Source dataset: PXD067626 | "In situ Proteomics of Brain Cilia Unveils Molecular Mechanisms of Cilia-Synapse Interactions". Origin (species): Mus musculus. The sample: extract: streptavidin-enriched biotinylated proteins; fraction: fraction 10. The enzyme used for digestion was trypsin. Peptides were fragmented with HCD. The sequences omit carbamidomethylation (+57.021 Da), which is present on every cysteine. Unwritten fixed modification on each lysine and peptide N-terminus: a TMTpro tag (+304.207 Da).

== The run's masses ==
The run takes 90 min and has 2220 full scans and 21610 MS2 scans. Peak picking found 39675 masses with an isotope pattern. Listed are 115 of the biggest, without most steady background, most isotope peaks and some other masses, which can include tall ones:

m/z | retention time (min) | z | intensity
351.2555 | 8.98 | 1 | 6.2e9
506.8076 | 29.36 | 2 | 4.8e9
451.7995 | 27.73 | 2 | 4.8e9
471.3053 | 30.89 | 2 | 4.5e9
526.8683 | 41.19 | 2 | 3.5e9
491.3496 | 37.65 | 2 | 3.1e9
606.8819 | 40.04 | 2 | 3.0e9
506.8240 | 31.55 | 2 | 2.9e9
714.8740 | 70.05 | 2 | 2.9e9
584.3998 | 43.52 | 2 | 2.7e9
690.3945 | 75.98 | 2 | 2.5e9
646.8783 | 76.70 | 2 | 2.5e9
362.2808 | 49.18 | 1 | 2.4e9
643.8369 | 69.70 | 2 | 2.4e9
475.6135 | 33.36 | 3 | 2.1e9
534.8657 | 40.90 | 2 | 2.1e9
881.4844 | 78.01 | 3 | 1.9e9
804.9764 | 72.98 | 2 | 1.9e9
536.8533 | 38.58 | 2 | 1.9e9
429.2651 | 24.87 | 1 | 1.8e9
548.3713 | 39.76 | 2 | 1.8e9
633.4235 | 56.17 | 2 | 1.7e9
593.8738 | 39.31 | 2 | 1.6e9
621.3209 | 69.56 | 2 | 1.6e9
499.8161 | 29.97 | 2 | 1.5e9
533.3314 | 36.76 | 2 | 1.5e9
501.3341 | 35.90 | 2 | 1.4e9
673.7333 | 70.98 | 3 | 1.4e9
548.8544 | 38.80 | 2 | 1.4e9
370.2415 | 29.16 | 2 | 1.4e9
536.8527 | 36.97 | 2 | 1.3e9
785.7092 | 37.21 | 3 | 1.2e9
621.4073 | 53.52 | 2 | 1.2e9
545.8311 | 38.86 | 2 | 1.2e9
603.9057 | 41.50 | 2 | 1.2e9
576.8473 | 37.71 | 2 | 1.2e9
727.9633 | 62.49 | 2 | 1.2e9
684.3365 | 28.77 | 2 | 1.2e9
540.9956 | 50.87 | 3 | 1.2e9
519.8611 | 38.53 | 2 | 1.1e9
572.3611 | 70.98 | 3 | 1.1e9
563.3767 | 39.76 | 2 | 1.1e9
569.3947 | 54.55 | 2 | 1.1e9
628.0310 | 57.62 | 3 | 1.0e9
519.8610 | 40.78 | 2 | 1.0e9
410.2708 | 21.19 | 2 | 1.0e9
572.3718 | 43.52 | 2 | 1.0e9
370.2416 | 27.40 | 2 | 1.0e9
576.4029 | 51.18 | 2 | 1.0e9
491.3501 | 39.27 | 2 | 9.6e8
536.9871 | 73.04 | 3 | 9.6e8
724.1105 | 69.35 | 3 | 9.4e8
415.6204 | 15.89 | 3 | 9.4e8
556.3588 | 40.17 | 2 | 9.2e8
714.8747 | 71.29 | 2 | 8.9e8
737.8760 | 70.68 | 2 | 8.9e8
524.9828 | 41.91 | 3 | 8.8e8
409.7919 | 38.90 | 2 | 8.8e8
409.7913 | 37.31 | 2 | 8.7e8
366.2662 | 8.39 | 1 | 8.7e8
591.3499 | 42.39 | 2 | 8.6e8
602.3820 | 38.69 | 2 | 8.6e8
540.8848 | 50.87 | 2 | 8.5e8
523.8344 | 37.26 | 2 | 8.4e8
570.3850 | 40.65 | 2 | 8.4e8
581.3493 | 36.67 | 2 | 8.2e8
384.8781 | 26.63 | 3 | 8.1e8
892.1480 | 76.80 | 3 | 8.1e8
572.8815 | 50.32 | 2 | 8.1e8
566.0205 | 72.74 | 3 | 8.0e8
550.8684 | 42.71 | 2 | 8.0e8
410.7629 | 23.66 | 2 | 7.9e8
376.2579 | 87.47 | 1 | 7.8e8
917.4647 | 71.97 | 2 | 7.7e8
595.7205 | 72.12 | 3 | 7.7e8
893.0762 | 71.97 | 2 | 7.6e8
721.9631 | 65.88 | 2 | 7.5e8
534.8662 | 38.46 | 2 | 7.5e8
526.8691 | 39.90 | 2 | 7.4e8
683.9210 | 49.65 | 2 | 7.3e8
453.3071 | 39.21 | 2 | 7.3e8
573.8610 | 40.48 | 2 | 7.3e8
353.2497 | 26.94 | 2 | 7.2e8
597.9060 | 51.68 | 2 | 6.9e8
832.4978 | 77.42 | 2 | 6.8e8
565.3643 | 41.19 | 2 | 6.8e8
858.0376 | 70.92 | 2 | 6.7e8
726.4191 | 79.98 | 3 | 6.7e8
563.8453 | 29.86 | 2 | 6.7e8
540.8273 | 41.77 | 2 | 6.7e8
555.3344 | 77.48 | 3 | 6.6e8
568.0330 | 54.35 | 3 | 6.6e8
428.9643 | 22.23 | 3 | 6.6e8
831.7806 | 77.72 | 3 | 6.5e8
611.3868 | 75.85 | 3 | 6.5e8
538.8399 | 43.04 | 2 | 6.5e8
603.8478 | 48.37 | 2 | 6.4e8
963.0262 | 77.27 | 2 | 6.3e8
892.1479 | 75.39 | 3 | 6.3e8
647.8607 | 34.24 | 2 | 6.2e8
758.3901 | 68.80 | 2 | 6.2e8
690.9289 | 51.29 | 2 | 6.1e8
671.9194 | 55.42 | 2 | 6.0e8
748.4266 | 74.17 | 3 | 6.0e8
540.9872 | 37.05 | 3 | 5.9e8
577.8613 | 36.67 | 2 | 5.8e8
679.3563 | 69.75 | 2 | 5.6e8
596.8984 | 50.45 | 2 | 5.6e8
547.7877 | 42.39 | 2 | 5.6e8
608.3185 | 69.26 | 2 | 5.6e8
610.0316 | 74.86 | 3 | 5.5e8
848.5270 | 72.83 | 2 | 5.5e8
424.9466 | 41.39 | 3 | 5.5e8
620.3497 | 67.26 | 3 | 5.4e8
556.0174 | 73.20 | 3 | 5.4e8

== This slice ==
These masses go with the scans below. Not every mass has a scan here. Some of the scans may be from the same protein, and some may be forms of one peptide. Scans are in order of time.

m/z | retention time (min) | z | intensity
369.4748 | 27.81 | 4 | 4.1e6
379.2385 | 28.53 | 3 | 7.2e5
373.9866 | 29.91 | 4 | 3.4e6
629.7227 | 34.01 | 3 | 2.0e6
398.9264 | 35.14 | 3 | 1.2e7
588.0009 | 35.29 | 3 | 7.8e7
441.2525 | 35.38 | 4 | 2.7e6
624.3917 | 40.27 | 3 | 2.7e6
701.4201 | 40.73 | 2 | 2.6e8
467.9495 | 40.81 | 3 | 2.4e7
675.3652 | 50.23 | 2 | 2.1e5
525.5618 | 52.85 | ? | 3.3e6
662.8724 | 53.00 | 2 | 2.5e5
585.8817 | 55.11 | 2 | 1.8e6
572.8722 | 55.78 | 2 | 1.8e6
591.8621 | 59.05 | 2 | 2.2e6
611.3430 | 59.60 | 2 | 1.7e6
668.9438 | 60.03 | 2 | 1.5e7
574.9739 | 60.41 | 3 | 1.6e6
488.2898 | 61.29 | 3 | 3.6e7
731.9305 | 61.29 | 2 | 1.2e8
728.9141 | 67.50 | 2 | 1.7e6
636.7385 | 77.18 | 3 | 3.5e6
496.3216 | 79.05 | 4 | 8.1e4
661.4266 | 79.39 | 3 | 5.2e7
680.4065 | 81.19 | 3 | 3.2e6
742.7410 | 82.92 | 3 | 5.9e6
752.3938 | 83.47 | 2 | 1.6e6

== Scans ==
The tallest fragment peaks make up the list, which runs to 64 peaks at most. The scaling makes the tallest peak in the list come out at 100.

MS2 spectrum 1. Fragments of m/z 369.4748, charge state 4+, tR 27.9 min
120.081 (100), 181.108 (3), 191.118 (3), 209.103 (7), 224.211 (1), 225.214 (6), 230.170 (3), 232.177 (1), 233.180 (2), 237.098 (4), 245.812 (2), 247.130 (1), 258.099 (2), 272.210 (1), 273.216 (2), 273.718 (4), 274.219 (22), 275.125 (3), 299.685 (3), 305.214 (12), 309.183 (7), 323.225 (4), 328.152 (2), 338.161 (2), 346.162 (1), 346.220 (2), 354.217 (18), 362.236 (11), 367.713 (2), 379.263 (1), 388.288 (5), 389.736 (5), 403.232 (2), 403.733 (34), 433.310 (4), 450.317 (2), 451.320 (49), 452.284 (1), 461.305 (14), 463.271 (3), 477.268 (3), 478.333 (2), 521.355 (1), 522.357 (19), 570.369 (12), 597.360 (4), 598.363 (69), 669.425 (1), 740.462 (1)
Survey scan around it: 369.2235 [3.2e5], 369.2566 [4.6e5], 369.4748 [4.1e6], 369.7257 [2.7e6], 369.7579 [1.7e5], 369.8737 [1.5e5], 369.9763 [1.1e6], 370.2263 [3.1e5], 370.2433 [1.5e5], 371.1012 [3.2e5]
Peak labels:
ion	m/z
y1+	451.32
y2+	522.36
y3+	669.43
y4+	740.46
b1+	362.24
b2+	461.31
b3+	598.36
b3++	299.69
b4+++	245.81
b5++	403.73
b6++	477.27
a2+	433.31
a3+	570.37
int HA-CO	181.11
int HA	209.10
int HH-CO	247.13
int HH	275.13
int HHA	346.16
imm F	120.08
whole tag	305.21
Ranking:
#1 GVHHAFAK, probability 99%
From: Mitochondrial uncoupling protein 4 (Slc25a27, Q9D6D0)

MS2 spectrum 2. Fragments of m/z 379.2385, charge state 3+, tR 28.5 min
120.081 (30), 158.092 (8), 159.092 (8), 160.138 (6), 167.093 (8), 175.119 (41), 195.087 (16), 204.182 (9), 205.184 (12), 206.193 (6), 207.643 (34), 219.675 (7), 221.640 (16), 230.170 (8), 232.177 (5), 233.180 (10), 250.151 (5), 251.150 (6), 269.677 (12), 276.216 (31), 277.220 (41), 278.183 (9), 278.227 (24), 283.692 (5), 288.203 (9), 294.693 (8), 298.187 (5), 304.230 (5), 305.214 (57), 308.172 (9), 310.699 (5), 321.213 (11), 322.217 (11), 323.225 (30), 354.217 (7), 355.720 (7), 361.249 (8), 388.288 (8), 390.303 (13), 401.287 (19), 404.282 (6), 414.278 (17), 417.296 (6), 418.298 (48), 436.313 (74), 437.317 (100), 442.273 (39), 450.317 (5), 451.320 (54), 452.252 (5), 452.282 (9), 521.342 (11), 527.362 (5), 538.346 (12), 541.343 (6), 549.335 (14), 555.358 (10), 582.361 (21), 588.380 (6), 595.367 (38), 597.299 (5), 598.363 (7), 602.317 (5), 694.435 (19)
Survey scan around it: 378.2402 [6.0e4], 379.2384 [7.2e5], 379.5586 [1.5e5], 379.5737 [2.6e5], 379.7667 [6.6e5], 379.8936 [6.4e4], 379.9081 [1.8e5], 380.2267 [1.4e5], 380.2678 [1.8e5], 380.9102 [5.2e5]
Peak labels:
ion	m/z
y1+	175.12
y2+	288.20
y3+	401.29
y4+	538.35
y4++	269.68
y5+	595.37
y5++	298.19
y6+	694.44
b1+	442.27
b1++	221.64
b2+	541.34
b3+	598.36
y1-NH3+	158.09
a1+	414.28
int GHL	308.17
whole tag	305.21
Ranking:
#1 HVGHLLR, probability 99%
From: Glutathione synthetase (Gss, P51855)

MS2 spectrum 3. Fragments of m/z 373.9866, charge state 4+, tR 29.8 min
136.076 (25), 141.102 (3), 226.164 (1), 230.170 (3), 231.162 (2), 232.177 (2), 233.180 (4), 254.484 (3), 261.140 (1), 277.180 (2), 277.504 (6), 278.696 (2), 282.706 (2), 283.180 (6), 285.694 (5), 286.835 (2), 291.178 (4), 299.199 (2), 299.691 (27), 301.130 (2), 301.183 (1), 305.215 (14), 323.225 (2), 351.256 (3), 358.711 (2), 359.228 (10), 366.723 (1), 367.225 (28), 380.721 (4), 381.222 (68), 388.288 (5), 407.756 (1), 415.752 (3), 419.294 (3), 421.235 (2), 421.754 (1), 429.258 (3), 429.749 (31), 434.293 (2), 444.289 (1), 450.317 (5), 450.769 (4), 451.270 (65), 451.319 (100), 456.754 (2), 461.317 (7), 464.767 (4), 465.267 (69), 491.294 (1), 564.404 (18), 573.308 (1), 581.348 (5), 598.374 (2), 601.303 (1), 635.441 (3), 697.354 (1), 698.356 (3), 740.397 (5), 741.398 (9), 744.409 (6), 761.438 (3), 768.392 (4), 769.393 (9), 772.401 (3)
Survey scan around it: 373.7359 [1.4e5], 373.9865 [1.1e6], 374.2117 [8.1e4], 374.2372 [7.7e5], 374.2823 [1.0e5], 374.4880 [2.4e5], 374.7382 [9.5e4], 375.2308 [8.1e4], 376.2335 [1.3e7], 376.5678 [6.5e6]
Peak labels:
ion	m/z
y1+	451.32
y1++	226.16
y2+	564.40
y2++	282.71
y3+	635.44
b1+	461.32
b1++	231.16
b2+	598.37
b2++	299.69
b3+	761.44
b3++	381.22
b3+++	254.48
b4++	429.75
b4+++	286.84
b5++	465.27
y1-NH3+	434.29
b2-NH3+	581.35
b2-NH3++	291.18
b3-NH3+	744.41
b4-NH3++	421.24
b5-NH3++	456.75
int HY	301.13
imm Y	136.08
whole tag	305.22
Ranking:
#1 RHYPALK, probability 99%
From: Exocyst complex component 6B (Exoc6b, A6H5Z3)

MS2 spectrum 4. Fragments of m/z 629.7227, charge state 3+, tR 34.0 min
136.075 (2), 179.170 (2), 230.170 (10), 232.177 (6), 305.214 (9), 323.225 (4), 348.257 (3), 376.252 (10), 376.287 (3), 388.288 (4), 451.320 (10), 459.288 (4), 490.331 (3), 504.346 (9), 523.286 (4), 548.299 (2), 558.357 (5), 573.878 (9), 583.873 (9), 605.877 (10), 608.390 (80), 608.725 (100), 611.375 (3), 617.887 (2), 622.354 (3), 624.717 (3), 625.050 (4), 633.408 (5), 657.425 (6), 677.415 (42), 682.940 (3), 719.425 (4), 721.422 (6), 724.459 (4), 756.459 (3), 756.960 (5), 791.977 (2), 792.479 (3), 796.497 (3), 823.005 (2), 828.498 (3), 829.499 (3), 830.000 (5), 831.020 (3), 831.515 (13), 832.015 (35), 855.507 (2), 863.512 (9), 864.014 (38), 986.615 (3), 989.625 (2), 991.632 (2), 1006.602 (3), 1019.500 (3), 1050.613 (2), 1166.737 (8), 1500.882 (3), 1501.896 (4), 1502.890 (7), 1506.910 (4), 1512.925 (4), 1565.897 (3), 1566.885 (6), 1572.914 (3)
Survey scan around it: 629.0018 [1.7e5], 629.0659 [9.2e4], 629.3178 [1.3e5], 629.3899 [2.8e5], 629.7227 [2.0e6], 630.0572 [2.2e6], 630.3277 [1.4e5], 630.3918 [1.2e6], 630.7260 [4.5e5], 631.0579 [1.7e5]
Peak labels:
ion	m/z
y1+	451.32
y3+	677.42
y5+	1166.74
y5++	583.87
y6++	633.41
y7++	682.94
y8++	756.46
b1+	376.25
b2+	523.29
b3+	622.35
b4+	721.42
b6++	605.88
y8-CH4SO++	724.46
b2-CH4SO+	459.29
b3-CH4SO+	558.36
b4-CH4SO+	657.43
a1+	348.26
parent-CH4SO+++	608.39
whole tag	305.21
parent-CH4SO+++ M+1	608.73
y8++ M+1	756.96
Ranking:
#1 AM[+15.9949]VVGKPEK, probability 99%
From: Haloacid dehalogenase-like hydrolase domain-containing protein 2 (Hdhd2, Q3UGR5)

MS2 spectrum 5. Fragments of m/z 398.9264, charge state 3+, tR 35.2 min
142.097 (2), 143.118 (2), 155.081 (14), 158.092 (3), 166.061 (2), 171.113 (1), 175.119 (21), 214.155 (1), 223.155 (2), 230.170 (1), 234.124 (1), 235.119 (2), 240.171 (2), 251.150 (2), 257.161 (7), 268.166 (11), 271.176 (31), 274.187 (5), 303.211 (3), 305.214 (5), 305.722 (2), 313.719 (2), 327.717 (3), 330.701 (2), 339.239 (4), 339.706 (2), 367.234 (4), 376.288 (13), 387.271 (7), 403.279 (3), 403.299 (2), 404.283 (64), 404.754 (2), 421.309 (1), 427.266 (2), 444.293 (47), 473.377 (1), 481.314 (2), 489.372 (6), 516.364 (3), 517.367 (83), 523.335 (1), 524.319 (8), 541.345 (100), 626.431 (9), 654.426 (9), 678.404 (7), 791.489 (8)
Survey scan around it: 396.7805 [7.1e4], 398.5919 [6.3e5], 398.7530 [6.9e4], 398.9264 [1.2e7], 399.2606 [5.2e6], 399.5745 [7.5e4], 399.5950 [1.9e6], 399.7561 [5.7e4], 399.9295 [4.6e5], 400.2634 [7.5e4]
Peak labels:
ion	m/z
y1+	175.12
y2+	274.19
y3+	387.27
y4+	444.29
y5+	541.35
y5++	271.18
y6+	678.40
y6++	339.71
y7+	791.49
b1+	404.28
b2+	517.37
b3+	654.43
b3++	327.72
b5++	404.75
y1-NH3+	158.09
y2-NH3+	257.16
y4-NH3+	427.27
y5-NH3+	524.32
b4-H2O++	367.23
a1+	376.29
a2+	489.37
a3+	626.43
int GI-CO	143.12
int PG	155.08
int GI	171.11
int LH-CO	223.16
int HP	235.12
int LH	251.15
int PGI	268.17
whole tag	305.21
Ranking:
#1 VLHPGIVR, probability 99%
From: Retinol dehydrogenase 14 (Rdh14, Q9ERI6)

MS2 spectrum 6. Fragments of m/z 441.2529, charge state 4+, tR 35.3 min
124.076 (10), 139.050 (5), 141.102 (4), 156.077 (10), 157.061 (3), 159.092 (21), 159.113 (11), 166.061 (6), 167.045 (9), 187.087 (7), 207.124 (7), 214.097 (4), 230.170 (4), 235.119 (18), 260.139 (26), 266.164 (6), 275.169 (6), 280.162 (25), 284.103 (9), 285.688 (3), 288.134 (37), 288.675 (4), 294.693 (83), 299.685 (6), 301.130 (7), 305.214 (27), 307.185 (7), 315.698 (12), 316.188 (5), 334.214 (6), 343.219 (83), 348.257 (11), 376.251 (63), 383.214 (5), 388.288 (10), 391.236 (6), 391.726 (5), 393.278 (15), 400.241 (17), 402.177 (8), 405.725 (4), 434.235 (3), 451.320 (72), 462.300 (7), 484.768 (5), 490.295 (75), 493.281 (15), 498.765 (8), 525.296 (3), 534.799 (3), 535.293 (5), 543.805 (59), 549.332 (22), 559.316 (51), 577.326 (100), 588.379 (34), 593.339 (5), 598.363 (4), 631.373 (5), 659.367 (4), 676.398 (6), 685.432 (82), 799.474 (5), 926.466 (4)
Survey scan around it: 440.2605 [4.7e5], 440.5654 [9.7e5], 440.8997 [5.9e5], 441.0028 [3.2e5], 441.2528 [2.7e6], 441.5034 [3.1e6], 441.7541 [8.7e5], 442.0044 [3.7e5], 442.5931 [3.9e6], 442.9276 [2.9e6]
Peak labels:
ion	m/z
y1+	451.32
y2+	588.38
y2++	294.69
y3+	685.43
y3++	343.22
y4+	799.47
y4++	400.24
y5++	493.28
y6++	543.81
y7++	593.34
b1+	376.25
b2+	490.30
b3+	577.33
b4+	676.40
y4-NH3++	391.73
y5-NH3++	484.77
y6-H2O++	534.80
y6-NH3++	535.29
b3-H2O+	559.32
b4-NH3+	659.37
a1+	348.26
a2+	462.30
a3+	549.33
int PH-CO	207.12
int PH	235.12
int TW-CO	260.14
int TW	288.13
int WN	301.13
int TWN	402.18
imm W	159.09
whole tag	305.21
Ranking:
#1 ANSVTWNPHK, probability 99%
From: Glutamate decarboxylase 2 (Gad2, P48320) (or a close relative)

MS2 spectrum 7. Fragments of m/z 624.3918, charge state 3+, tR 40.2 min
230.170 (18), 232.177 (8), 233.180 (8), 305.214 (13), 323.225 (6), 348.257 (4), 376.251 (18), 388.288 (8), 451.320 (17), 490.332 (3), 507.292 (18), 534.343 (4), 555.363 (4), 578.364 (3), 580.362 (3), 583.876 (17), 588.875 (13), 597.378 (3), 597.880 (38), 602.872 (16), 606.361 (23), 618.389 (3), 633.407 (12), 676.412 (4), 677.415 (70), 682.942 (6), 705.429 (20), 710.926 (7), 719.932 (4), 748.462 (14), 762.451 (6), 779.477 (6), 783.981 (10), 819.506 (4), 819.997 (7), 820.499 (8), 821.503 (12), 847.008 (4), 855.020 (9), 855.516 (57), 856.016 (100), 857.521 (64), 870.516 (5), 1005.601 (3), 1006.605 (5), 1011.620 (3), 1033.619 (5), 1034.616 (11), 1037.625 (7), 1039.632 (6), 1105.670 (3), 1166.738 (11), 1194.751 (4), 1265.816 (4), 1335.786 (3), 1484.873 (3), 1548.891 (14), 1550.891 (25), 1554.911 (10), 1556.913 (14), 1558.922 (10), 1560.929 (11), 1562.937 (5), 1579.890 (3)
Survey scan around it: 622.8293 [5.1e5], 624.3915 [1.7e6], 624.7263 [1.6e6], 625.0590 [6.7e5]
Against scan 4, this peptide measures about 15.99 Da lighter. The peaks in common include scan 4's b1+, y1+, y3+, y5+, y5++, y6++ and y7++. Shifted by that mass, divided by the ion's charge: that scan's b2+ to 507.29, b3+ to 606.36, b4+ to 705.43, b6++ to 597.88, y8++ to 748.46.
Peak labels:
ion	m/z
y1+	451.32
y2+	580.36
y3+	677.42
y4++	555.36
y5+	1166.74
y5++	583.88
y6+	1265.82
y6++	633.41
y7++	682.94
y8++	748.46
b1+	376.25
b2+	507.29
b3+	606.36
b4+	705.43
b5+	762.45
b6+	1194.75
b6++	597.88
b8++	710.93
b6-H2O++	588.88
a1+	348.26
a3+	578.36
parent-H2O+++	618.39
whole tag	305.21
Ranking:
#1 AMVVGKPEK, probability 99%
From: Haloacid dehalogenase-like hydrolase domain-containing protein 2 (Hdhd2, Q3UGR5)

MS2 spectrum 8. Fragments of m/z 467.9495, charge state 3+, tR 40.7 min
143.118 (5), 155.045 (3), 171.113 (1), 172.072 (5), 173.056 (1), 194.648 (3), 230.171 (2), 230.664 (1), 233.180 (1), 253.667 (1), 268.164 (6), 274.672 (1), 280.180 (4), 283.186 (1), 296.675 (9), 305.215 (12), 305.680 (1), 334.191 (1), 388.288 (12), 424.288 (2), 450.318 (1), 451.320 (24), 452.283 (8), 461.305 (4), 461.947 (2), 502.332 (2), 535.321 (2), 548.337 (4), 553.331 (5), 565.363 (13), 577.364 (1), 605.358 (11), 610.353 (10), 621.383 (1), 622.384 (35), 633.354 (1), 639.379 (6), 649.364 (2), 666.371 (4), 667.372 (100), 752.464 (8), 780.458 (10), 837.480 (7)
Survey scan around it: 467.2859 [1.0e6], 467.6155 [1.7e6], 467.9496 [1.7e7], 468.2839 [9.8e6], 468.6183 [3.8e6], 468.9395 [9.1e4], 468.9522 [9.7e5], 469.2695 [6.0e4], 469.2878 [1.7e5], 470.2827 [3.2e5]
Peak labels:
ion	m/z
y1+	451.32
y2+	565.36
y2++	283.19
y3+	622.38
b1+	452.28
b2+	553.33
b3+	610.35
b4+	667.37
b5+	780.46
b6+	837.48
y2-NH3+	548.34
y2-NH3++	274.67
y3-NH3+	605.36
b2-H2O+	535.32
b4-H2O+	649.36
a1+	424.29
a4+	639.38
a5+	752.46
parent-H2O+++	461.95
int GI-CO	143.12
int GI	171.11
int GN	172.07
whole tag	305.22
Ranking:
#1 FTGGIGNK, probability 99%
From: Glutamate decarboxylase 2 (Gad2, P48320)

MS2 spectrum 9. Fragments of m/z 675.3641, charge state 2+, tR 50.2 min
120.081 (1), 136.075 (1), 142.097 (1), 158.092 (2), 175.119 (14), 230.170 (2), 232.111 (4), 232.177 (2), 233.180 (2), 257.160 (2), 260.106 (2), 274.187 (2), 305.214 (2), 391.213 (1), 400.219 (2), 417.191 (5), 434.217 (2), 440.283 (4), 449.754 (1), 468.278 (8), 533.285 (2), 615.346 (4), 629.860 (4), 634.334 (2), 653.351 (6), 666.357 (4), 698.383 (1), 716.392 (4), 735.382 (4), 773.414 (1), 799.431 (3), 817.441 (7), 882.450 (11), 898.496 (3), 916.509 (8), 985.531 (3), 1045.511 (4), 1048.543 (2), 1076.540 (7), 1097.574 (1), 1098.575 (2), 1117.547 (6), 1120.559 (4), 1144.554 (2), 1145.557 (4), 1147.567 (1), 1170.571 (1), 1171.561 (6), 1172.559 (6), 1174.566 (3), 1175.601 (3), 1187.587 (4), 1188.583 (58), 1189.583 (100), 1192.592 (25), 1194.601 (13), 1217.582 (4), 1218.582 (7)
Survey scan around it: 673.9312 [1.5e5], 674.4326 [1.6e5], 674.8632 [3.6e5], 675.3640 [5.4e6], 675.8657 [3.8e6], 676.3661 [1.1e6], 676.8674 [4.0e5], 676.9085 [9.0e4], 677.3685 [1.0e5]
Peak labels:
ion	m/z
y1+	175.12
y2+	274.19
y3+	434.22
y4+	533.29
y5+	634.33
y6+	735.38
y7+	882.45
b1+	468.28
b2+	615.35
b3+	716.39
b4+	817.44
b5+	916.51
b6+	1076.54
b7+	1175.60
y1-NH3+	158.09
y2-NH3+	257.16
y3-NH3+	417.19
b3-H2O+	698.38
b4-H2O+	799.43
b5-H2O+	898.50
a1+	440.28
a6+	1048.54
parent-H2O++	666.36
imm F	120.08
imm Y	136.08
whole tag	305.21
Ranking:
#1 YFTTVCVR, probability 99%
From: GTPase-activating protein and VPS9 domain-containing protein 1 (Gapvd1, Q6PAR5)

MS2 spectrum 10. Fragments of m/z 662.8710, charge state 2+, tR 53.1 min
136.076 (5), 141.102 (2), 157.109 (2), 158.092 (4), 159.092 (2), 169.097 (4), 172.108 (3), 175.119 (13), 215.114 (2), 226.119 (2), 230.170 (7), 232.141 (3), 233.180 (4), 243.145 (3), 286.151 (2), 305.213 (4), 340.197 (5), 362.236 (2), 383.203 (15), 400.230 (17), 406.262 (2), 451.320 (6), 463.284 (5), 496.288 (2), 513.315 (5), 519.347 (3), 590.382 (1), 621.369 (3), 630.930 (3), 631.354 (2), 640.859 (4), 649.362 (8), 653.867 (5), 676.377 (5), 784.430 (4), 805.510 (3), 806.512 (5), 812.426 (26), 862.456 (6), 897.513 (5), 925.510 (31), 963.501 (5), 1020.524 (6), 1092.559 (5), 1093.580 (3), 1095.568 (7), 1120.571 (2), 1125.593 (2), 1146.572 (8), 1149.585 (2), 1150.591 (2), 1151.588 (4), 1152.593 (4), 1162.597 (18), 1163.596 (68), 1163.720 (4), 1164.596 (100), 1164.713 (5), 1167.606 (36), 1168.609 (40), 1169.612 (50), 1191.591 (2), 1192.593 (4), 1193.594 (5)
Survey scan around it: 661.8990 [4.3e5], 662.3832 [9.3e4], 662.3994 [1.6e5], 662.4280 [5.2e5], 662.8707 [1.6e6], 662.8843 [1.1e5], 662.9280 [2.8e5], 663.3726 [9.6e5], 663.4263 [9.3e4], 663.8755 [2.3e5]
Peak labels:
ion	m/z
y1+	175.12
y2+	232.14
y4+	400.23
y5+	513.32
y6+	676.38
y7+	862.46
y8+	963.50
b1+	362.24
b2+	463.28
b3+	649.36
b4+	812.43
b5+	925.51
y1-H2O+	157.11
y1-NH3+	158.09
y2-NH3+	215.11
y3-NH3+	286.15
y4-NH3+	383.20
y5-NH3+	496.29
b3-H2O+	631.35
a3+	621.37
a4+	784.43
a5+	897.51
parent-H2O++	653.87
int PAG	226.12
imm Y	136.08
imm W	159.09
whole tag	305.21
Ranking:
#1 GTWYLPAGR, probability 99%
From: 8-oxo-dGDP phosphatase NUDT18 (Nudt18, Q3U2V3)

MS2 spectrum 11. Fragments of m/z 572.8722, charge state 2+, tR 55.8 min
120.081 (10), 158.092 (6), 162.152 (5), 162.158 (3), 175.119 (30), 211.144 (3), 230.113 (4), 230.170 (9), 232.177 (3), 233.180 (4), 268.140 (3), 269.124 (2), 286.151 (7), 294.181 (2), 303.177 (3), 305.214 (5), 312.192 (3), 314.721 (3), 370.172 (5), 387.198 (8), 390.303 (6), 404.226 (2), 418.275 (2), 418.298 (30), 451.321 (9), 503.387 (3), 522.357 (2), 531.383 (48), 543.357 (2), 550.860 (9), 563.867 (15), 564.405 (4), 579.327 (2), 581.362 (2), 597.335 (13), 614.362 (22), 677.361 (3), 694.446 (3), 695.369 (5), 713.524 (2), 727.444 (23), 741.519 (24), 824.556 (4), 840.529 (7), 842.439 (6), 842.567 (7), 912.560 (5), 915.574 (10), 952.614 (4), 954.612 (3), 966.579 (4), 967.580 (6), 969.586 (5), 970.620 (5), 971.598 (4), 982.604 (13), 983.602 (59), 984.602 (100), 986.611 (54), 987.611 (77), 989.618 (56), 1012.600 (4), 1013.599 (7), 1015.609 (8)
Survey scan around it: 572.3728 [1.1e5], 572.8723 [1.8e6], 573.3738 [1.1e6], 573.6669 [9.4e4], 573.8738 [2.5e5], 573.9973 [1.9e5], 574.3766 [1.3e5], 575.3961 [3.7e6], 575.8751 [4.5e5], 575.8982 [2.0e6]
Peak labels:
ion	m/z
y1+	175.12
y2+	303.18
y3+	404.23
y5+	614.36
y6+	727.44
b1+	418.30
b2+	531.38
b4+	741.52
b5+	842.57
b6+	970.62
y1-NH3+	158.09
y2-NH3+	286.15
y3-NH3+	387.20
y5-NH3+	597.34
b5-H2O+	824.56
b6-H2O+	952.61
a1+	390.30
a2+	503.39
a4+	713.52
parent-H2O++	563.87
int PLT-H2O	294.18
int PLT	312.19
whole tag	305.21
Ranking:
#1 LLPLTQR, probability 90%
#2 ILPITQR, probability 5%
From: Mitochondrial uncoupling protein 4 (Slc25a27, Q9D6D0) (or a close relative)

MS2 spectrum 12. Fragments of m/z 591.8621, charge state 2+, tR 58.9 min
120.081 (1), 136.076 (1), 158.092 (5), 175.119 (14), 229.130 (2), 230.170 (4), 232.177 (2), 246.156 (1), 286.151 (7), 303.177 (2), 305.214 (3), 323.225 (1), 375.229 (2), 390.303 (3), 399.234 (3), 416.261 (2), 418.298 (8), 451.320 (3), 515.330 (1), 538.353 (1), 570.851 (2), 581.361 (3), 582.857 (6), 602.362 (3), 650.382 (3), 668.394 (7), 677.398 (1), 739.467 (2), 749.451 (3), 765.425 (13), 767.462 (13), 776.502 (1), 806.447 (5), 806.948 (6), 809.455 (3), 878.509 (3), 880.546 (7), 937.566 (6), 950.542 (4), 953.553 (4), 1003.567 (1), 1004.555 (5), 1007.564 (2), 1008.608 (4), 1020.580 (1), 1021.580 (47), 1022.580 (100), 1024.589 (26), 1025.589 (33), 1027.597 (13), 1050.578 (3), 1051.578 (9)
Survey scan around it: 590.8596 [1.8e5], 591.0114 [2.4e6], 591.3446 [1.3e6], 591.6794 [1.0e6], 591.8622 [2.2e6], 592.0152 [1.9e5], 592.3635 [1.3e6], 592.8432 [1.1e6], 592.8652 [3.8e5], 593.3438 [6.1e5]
Peak labels:
ion	m/z
y1+	175.12
y2+	246.16
y3+	303.18
y4+	416.26
y5+	515.33
y6+	602.36
y7+	765.43
b1+	418.30
b2+	581.36
b3+	668.39
b4+	767.46
b5+	880.55
b6+	937.57
b7+	1008.61
y1-NH3+	158.09
y2-NH3+	229.13
y3-NH3+	286.15
y4-NH3+	399.23
b3-H2O+	650.38
b4-H2O+	749.45
a1+	390.30
a4+	739.47
parent-H2O++	582.86
imm Y	136.08
whole tag	305.21
Ranking:
#1 IYSVLGAR, probability 99%
From: Exocyst complex component 6B (Exoc6b, A6H5Z3)

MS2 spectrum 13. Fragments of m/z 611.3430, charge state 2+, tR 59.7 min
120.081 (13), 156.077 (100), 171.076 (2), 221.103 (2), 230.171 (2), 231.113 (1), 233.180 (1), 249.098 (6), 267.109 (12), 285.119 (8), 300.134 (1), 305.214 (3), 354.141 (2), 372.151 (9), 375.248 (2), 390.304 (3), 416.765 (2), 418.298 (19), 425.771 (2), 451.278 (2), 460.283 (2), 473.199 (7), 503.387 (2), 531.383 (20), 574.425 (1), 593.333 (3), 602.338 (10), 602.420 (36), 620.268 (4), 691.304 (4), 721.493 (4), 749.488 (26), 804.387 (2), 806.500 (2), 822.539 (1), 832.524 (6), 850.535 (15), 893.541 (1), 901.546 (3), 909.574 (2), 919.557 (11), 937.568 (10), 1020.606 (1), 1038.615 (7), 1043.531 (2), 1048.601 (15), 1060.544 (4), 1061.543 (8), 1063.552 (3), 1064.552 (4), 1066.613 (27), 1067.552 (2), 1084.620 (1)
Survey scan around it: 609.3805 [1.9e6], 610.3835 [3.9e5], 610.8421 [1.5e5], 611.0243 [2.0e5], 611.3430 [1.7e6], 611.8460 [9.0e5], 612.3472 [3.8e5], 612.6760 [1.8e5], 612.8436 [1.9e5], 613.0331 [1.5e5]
Peak labels:
ion	m/z
y1+	156.08
y2+	285.12
y3+	372.15
y4+	473.20
y5+	620.27
y6+	691.30
y7+	804.39
b1+	418.30
b2+	531.38
b3+	602.42
b4+	749.49
b5+	850.54
b6+	937.57
b7+	1066.61
y2-H2O+	267.11
y3-H2O+	354.14
b5-H2O+	832.52
b6-H2O+	919.56
b7-H2O+	1048.60
a1+	390.30
a2+	503.39
a3+	574.43
a4+	721.49
a5+	822.54
a6+	909.57
a7+	1038.62
parent-H2O++	602.34
imm F	120.08
whole tag	305.21
Ranking:
#1 LIAFTSEH, probability 99%
From: Glutamate decarboxylase 2 (Gad2, P48320)

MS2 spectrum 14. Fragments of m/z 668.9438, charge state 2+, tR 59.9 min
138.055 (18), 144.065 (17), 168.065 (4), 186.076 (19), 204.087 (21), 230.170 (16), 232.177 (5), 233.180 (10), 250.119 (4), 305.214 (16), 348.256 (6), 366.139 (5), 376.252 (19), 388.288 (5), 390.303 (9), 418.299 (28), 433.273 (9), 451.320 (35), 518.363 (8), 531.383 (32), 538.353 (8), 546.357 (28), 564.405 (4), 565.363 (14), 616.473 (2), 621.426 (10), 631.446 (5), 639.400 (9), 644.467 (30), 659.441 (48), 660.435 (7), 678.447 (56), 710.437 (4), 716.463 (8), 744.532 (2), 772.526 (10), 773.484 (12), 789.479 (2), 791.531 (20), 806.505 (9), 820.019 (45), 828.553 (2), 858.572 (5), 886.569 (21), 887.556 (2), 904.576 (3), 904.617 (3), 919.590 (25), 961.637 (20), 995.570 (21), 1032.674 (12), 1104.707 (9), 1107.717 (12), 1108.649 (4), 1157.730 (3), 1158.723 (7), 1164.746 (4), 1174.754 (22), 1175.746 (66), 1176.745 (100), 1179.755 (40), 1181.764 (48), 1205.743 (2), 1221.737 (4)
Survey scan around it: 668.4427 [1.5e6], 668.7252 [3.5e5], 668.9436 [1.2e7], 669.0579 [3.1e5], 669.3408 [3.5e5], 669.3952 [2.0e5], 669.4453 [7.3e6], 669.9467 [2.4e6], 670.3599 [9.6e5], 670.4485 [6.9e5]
Peak labels:
ion	m/z
y1+	451.32
y2+	564.41
y3+	621.43
y4+	678.45
y5+	791.53
y6+	904.62
y7+	961.64
b1+	376.25
b2+	433.27
b3+	546.36
b4+	659.44
b5+	716.46
b6+	773.48
b7+	886.57
a1+	348.26
a3+	518.36
a4+	631.45
a7+	858.57
parent-NH3++	660.44
whole tag	305.21
Ranking:
#1 AGLIGGIK, probability 99%
From: Aromatic-L-amino-acid decarboxylase (Ddc, O88533)

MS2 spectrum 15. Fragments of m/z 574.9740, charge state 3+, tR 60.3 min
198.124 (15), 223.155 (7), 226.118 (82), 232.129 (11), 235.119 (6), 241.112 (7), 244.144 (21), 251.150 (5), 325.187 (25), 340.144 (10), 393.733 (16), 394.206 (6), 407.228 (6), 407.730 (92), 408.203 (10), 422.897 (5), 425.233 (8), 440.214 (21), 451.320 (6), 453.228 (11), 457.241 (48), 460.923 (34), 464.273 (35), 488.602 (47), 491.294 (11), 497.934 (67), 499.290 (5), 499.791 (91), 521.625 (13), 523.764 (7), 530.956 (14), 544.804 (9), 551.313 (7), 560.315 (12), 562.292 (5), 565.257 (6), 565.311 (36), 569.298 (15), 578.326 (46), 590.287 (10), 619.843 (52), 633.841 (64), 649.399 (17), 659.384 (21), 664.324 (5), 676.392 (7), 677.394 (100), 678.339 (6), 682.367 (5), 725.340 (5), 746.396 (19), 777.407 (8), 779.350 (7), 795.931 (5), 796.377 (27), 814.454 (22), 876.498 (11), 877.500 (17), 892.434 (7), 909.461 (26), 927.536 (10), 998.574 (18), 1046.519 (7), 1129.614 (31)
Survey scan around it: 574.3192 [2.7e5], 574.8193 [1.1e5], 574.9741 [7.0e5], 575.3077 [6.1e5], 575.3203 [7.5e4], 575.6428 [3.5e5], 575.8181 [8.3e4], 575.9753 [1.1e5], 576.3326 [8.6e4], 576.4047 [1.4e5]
Peak labels:
ion	m/z
y2+	232.13
y4+	457.24
y6+	725.34
y7+	796.38
y8+	909.46
y9+	1046.52
y9++	523.76
b1+	491.29
b2+	578.33
b3+	677.39
b4+	814.45
b4++	407.73
b5+	927.54
b5++	464.27
b6+	998.57
b6++	499.79
b7+	1129.61
b7++	565.31
b8++	633.84
b9++	682.37
b10++	746.40
b11++	795.93
y4-NH3+	440.21
y7-NH3+	779.35
y8-NH3+	892.43
b2-H2O+	560.32
b3-H2O+	659.38
a3+	649.40
parent-NH3+++	569.30
int PQ-CO	198.12
int HI-CO	223.16
int PQ	226.12
int HP	235.12
int HI	251.15
int PQV	325.19
int AMH	340.14
int HIAM	453.23
Ranking:
#1 WSVHIAMHPQVN, probability 99%
From: Fascin (Fscn1, Q61553)

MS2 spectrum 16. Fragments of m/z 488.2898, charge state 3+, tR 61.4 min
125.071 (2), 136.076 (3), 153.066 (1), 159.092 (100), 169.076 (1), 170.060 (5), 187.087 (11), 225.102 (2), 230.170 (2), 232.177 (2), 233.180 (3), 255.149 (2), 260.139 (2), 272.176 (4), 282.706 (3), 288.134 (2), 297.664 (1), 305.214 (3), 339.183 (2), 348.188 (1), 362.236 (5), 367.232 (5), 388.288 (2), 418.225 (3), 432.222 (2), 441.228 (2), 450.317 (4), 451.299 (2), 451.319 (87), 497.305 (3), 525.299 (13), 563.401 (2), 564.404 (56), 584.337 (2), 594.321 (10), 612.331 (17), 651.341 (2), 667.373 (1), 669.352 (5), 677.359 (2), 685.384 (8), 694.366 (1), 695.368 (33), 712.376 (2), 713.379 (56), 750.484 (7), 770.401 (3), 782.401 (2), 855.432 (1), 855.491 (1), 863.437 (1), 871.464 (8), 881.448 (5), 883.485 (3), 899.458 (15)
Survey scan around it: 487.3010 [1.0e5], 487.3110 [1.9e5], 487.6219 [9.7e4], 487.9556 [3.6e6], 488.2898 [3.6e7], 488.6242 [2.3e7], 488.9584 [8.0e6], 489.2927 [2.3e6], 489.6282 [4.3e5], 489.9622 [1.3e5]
Peak labels:
ion	m/z
y1+	451.32
y2+	564.40
y2++	282.71
y3+	750.48
b1+	362.24
b2+	525.30
b3+	612.33
b4+	713.38
b5+	899.46
y3-NH3++	367.23
b3-H2O+	594.32
b4-H2O+	695.37
b5-H2O+	881.45
a2+	497.31
a3+	584.34
a4+	685.38
a5+	871.46
int TW-CO	260.14
int TW	288.13
imm Y	136.08
imm W	159.09
whole tag	305.21
Ranking:
#1 GYSTWLK, probability 98%
From: Radixin (Rdx, P26043)

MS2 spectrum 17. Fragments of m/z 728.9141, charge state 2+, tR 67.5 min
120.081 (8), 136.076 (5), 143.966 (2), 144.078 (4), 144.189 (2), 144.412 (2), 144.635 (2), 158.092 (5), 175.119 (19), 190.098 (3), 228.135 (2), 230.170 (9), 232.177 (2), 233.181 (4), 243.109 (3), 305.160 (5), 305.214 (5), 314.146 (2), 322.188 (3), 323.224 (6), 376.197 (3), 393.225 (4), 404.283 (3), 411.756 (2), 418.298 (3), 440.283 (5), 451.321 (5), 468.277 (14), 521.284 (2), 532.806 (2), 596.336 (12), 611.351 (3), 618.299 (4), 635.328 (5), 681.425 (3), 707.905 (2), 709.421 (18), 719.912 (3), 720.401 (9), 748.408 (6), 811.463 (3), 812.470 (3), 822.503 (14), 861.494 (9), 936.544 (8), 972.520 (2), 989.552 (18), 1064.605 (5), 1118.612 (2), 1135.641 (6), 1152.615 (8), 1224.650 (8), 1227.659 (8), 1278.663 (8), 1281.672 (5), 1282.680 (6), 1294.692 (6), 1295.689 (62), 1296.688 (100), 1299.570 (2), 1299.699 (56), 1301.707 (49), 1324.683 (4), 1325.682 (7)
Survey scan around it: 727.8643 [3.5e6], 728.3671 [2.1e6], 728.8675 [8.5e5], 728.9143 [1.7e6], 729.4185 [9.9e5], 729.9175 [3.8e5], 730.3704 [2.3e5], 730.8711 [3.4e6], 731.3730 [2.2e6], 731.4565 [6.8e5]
Peak labels:
ion	m/z
y1+	175.12
y2+	322.19
y3+	393.23
y4+	521.28
y5+	635.33
y6+	748.41
y7+	861.49
y8+	989.55
b1+	468.28
b2+	596.34
b3+	709.42
b4+	822.50
b5+	936.54
b6+	1064.61
b7+	1135.64
y1-NH3+	158.09
y2-NH3+	305.16
y3-NH3+	376.20
y5-NH3+	618.30
y8-NH3+	972.52
b7-NH3+	1118.61
a1+	440.28
a3+	681.43
parent-H2O++	719.91
parent-NH3++	720.40
int NQA	314.15
imm F	120.08
imm Y	136.08
whole tag	305.21
Ranking:
#1 YQLLNQAFR, probability 99%
From: Haloacid dehalogenase-like hydrolase domain-containing protein 2 (Hdhd2, Q3UGR5)

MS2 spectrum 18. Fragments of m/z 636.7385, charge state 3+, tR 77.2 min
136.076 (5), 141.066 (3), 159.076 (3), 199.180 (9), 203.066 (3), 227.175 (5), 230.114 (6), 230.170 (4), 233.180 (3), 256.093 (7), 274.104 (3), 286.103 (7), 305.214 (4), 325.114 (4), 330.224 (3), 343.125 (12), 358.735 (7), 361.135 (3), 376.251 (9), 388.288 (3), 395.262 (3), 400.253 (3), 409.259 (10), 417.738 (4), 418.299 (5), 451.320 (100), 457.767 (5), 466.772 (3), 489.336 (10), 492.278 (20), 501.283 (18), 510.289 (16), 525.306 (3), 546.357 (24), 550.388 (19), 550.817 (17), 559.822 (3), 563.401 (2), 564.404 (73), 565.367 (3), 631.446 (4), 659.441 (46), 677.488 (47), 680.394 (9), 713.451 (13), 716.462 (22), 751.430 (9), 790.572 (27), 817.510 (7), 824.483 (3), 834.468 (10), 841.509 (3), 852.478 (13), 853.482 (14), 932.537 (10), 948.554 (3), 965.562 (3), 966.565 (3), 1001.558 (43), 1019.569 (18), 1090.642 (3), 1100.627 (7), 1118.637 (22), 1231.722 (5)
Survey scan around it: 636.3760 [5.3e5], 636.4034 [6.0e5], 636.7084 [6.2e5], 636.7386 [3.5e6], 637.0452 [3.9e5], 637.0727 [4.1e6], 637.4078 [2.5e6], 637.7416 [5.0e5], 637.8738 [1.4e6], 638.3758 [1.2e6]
Peak labels:
ion	m/z
y1+	451.32
y2+	564.40
y3+	677.49
y4+	790.57
b1+	376.25
b2+	489.34
b3+	546.36
b4+	659.44
b5+	716.46
b6+	817.51
b7+	932.54
b8+	1019.57
b9+	1118.64
b10+	1231.72
b8-H2O+	1001.56
b9-H2O+	1100.63
a4+	631.45
a9+	1090.64
int GT-H2O	141.07
int GT	159.08
int IL-CO	199.18
int DS	203.07
int IL	227.18
int GTD-H2O	256.09
int GTD	274.10
int GTDS	361.14
whole tag	305.21
Ranking:
#1 ALGIGTDSVILIK, probability 99%
From: Glutamate decarboxylase 2 (Gad2, P48320)

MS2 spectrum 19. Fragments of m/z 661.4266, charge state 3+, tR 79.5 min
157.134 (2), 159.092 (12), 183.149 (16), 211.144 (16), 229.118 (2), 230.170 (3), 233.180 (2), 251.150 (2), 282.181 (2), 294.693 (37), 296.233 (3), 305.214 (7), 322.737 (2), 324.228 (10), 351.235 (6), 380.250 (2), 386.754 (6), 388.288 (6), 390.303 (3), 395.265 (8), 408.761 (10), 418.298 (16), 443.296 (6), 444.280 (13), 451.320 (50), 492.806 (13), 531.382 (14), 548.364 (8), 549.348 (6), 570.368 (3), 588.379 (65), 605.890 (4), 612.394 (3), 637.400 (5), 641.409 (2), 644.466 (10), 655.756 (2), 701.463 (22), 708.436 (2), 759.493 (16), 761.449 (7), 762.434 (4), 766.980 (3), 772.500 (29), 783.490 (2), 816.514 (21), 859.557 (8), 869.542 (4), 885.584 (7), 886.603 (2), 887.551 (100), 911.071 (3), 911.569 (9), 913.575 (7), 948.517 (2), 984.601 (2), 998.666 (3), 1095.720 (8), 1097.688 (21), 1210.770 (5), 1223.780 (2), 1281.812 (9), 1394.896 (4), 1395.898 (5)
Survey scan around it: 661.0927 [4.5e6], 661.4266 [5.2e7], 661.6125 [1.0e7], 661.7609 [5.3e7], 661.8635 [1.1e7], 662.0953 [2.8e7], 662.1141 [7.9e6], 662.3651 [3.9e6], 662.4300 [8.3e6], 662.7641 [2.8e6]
Peak labels:
ion	m/z
y1+	451.32
y2+	588.38
y2++	294.69
y3+	701.46
y3++	351.24
y4+	772.50
y4++	386.75
y5+	885.58
y5++	443.30
y6+	998.67
y7+	1095.72
y7++	548.36
y9+	1223.78
y9++	612.39
b1+	418.30
b2+	531.38
b3+	644.47
b4+	759.49
b5+	816.51
b6+	887.55
b7+	984.60
b8+	1097.69
b9+	1210.77
b10+	1281.81
b11+	1394.90
y2-H2O+	570.37
b6-H2O+	869.54
a1+	390.30
a6+	859.56
parent-NH3+++	655.76
int PL-CO	183.15
int PL	211.14
int LD	229.12
int IH	251.15
int APL	282.18
int PLI	324.23
int APLI	395.27
whole tag	305.21
b11+ M+1	1395.90
Ranking:
#1 LLLDGAPLIAIHK, probability 99%
From: Haloacid dehalogenase-like hydrolase domain-containing protein 2 (Hdhd2, Q3UGR5)

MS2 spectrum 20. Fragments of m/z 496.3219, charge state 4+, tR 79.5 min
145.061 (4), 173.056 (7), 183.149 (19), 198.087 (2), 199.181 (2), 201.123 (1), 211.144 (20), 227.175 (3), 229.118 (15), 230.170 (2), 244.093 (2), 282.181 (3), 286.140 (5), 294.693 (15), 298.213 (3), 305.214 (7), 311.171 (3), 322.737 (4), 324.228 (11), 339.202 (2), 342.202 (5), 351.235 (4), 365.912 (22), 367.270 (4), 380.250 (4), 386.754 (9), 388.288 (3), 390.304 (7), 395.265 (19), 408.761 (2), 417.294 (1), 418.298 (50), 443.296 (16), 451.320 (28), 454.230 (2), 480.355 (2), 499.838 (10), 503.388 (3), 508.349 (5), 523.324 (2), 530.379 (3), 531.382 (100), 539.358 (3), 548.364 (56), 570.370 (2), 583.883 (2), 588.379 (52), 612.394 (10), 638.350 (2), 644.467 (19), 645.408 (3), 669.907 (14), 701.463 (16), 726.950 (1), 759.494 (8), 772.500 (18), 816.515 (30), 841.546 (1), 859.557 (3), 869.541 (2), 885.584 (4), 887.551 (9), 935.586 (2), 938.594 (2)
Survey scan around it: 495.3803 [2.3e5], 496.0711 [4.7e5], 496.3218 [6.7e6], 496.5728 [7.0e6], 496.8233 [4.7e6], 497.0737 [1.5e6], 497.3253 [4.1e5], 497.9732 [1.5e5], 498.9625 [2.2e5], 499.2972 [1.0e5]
Same neutral mass as scan 19, in a different charge state and at about the same time. Shared peaks include scan 19's y3+, y3++, y4+, y4++, y5+, y5++, y7++ and y9++.
Peak labels:
ion	m/z
y1+	451.32
y2+	588.38
y2++	294.69
y3+	701.46
y3++	351.24
y4+	772.50
y4++	386.75
y5+	885.58
y5++	443.30
y6++	499.84
y7++	548.36
y7+++	365.91
y8++	583.88
y9++	612.39
y10++	669.91
b1+	418.30
b2+	531.38
b3+	644.47
b4+	759.49
b5+	816.52
b6+	887.55
y2-H2O+	570.37
b6-H2O+	869.54
a1+	390.30
a2+	503.39
a6+	859.56
int DG-CO	145.06
int DG	173.06
int PL-CO	183.15
int LL-CO	199.18
int LD-CO	201.12
int PL	211.14
int LL	227.18
int LD	229.12
int DGA	244.09
int APL	282.18
int LDG	286.14
int LIA	298.21
int PLI	324.23
int GAPL	339.20
int LLD	342.20
int APLI	395.27
int PLIAI	508.35
int PLIAIH	645.41
whole tag	305.21
Ranking:
#1 LLLDGAPLIAIHK, probability 99%
From: Haloacid dehalogenase-like hydrolase domain-containing protein 2 (Hdhd2, Q3UGR5)

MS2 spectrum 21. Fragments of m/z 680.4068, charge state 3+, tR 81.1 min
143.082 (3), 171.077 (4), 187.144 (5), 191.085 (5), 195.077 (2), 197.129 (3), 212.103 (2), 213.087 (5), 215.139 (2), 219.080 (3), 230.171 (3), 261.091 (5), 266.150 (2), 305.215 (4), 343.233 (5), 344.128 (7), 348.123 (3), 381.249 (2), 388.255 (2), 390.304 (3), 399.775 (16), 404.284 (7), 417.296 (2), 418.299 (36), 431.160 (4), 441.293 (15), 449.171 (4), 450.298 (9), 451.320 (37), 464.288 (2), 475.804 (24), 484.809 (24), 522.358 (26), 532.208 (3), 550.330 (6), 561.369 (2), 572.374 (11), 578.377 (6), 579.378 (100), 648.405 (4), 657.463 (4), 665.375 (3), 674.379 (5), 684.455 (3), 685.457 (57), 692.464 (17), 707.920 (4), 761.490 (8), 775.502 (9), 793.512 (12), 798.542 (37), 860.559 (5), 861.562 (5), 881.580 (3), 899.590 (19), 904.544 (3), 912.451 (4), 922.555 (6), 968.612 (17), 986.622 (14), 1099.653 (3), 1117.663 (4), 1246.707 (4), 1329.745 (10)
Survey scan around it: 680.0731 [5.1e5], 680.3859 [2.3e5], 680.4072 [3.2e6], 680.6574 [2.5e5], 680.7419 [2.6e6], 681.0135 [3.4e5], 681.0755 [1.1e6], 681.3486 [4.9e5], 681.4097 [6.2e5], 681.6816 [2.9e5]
Peak labels:
ion	m/z
y1+	451.32
y2+	522.36
y3+	579.38
y4+	692.46
y5+	793.51
y6+	922.56
b1+	418.30
b3+	572.37
b4+	685.46
b5+	798.54
b6+	899.59
b7+	986.62
b8+	1117.66
b9+	1246.71
y3-H2O+	561.37
y5-H2O+	775.50
y5-H2O++	388.26
y6-H2O+	904.54
b6-H2O+	881.58
b7-H2O+	968.61
b8-H2O+	1099.65
b10-H2O+	1329.75
a1+	390.30
a4+	657.46
int IT-CO	187.14
int SM-CO	191.09
int IT-H2O	197.13
int IT	215.14
int SM	219.08
int ME	261.09
int SME	348.12
int PGLI	381.25
int TSME	449.17
whole tag	305.22
Ranking:
#1 LPGLITSMETIGAK, probability 99%
From: Exocyst complex component 7 (Exoc7, O35250)

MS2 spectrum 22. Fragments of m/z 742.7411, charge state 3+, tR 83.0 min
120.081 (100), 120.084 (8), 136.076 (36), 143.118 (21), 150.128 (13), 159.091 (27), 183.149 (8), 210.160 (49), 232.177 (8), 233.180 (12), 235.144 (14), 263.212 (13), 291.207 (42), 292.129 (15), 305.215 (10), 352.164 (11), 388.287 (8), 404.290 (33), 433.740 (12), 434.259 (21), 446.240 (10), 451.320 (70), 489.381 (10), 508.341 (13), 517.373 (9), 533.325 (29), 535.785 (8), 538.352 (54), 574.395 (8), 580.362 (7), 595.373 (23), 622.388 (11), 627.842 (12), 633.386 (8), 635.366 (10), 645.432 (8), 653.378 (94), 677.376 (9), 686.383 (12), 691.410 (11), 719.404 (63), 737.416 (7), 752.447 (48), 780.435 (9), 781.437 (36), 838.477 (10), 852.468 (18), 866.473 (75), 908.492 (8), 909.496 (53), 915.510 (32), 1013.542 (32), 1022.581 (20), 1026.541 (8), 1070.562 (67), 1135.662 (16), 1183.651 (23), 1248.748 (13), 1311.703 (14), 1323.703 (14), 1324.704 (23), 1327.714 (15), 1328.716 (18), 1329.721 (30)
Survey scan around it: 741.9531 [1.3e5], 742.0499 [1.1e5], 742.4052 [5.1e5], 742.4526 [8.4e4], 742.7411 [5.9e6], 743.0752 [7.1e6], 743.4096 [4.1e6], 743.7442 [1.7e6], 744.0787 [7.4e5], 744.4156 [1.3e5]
Peak labels:
ion	m/z
y1+	451.32
y2+	538.35
y3+	653.38
y4+	752.45
y5+	915.51
b1+	434.26
b2+	533.33
b3+	719.40
b4+	866.47
b5+	1013.54
b6+	1070.56
b7+	1183.65
b8+	1311.70
y3-H2O+	635.37
y6-NH3+	1026.54
a3+	691.41
a4+	838.48
int QY	292.13
int FFG	352.16
int FGLQ	446.24
imm F	120.08
imm Y	136.08
imm W	159.09
whole tag	305.22
Ranking:
#1 EVWFFGLQYVDSK, probability 99%
From: Radixin (Rdx, P26043)

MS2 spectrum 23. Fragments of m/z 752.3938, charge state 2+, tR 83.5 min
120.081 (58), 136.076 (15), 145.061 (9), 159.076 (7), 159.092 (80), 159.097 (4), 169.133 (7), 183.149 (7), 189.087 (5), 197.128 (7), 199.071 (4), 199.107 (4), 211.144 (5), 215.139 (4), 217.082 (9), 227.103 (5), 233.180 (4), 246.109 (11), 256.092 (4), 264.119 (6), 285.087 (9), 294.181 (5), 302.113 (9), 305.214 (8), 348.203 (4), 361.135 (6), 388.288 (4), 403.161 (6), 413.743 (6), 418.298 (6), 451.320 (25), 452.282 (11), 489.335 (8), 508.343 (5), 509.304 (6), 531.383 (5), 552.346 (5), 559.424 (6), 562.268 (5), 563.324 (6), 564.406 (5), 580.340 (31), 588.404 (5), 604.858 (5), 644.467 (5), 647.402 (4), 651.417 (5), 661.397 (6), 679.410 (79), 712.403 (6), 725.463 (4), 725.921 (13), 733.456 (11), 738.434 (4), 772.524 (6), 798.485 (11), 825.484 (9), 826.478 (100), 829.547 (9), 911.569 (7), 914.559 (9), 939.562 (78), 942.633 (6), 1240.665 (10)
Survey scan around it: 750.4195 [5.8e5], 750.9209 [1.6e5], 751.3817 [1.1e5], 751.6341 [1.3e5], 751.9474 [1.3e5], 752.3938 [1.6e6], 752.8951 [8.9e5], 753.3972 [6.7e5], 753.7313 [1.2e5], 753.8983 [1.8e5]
Peak labels:
ion	m/z
y3+	264.12
b1+	452.28
b2+	509.30
b3+	580.34
b4+	679.41
b5+	826.48
b6+	939.56
b8+	1240.67
y2-H2O+	145.06
y3-H2O+	246.11
y4-H2O+	361.14
b4-H2O+	661.40
a3+	552.35
a4+	651.42
a5+	798.49
a6+	911.57
int TG	159.08
int DT-CO	189.09
int DT-H2O	199.07
int DT	217.08
int WD	302.11
int WDT	403.16
int FLWD	562.27
imm F	120.08
imm W	159.09
whole tag	305.21
Ranking:
#1 FGAVFLWDTGS, probability 99%
From: WD repeat-containing protein 1 (Wdr1, O88342)

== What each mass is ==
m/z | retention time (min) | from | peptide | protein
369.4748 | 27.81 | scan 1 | GVHHAFAK | Slc25a27
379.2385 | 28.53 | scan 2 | HVGHLLR | Gss
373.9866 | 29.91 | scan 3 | RHYPALK | Exoc6b
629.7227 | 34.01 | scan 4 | AM[+15.9949]VVGKPEK | Hdhd2
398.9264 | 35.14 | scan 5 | VLHPGIVR | Rdh14
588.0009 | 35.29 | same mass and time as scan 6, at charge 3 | ANSVTWNPHK | Gad2 (or a close relative)
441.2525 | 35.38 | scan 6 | ANSVTWNPHK | Gad2 (or a close relative)
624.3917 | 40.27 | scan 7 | AMVVGKPEK | Hdhd2
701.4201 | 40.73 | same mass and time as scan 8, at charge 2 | FTGGIGNK | Gad2
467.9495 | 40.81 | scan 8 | FTGGIGNK | Gad2
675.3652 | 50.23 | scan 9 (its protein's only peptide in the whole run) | YFTTVCVR | Gapvd1 (rests on one peptide)
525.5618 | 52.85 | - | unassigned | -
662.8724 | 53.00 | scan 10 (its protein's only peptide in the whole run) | GTWYLPAGR | Nudt18 (rests on one peptide)
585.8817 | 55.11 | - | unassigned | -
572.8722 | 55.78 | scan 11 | LLPLTQR | Slc25a27 (or a close relative)
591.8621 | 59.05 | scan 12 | IYSVLGAR | Exoc6b
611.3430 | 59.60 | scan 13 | LIAFTSEH | Gad2
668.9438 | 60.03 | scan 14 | AGLIGGIK | Ddc
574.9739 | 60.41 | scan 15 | WSVHIAMHPQVN | Fscn1
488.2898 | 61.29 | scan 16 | GYSTWLK | Rdx
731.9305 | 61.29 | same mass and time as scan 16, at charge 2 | GYSTWLK | Rdx
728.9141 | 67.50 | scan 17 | YQLLNQAFR | Hdhd2
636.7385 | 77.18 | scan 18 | ALGIGTDSVILIK | Gad2
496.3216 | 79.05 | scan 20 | LLLDGAPLIAIHK | Hdhd2
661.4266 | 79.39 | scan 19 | LLLDGAPLIAIHK | Hdhd2
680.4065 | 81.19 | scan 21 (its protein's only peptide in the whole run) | LPGLITSMETIGAK | Exoc7 (rests on one peptide)
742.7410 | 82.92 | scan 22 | EVWFFGLQYVDSK | Rdx
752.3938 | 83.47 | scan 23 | FGAVFLWDTGS | Wdr1

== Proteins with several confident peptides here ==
- Scans 1 and 11: 2 peptides of Mitochondrial uncoupling protein 4 (Slc25a27, Q9D6D0). These scans cover residues 9-15 and 171-178 of its 322 residues. 1 of the peptides could also come from a close relative.
- Scans 3 and 12: 2 peptides of Exocyst complex component 6B (Exoc6b, A6H5Z3). These scans cover residues 154-160 and 300-307 of its 810 residues.
- Scans 4, 7, 17, 19 and 20: 3 peptides of Haloacid dehalogenase-like hydrolase domain-containing protein 2 (Hdhd2, Q3UGR5). These scans cover residues 124-145 and 174-182 of its 259 residues.
- Scans 6, 8, 13 and 18: 4 peptides of Glutamate decarboxylase 2 (Gad2, P48320). These scans cover residues 36-43, 273-280, 291-303 and 387-396 of its 585 residues. 1 of the peptides could also come from a close relative.
- Scans 16 and 22: 2 peptides of Radixin (Rdx, P26043). These scans cover residues 41-60 of its 583 residues.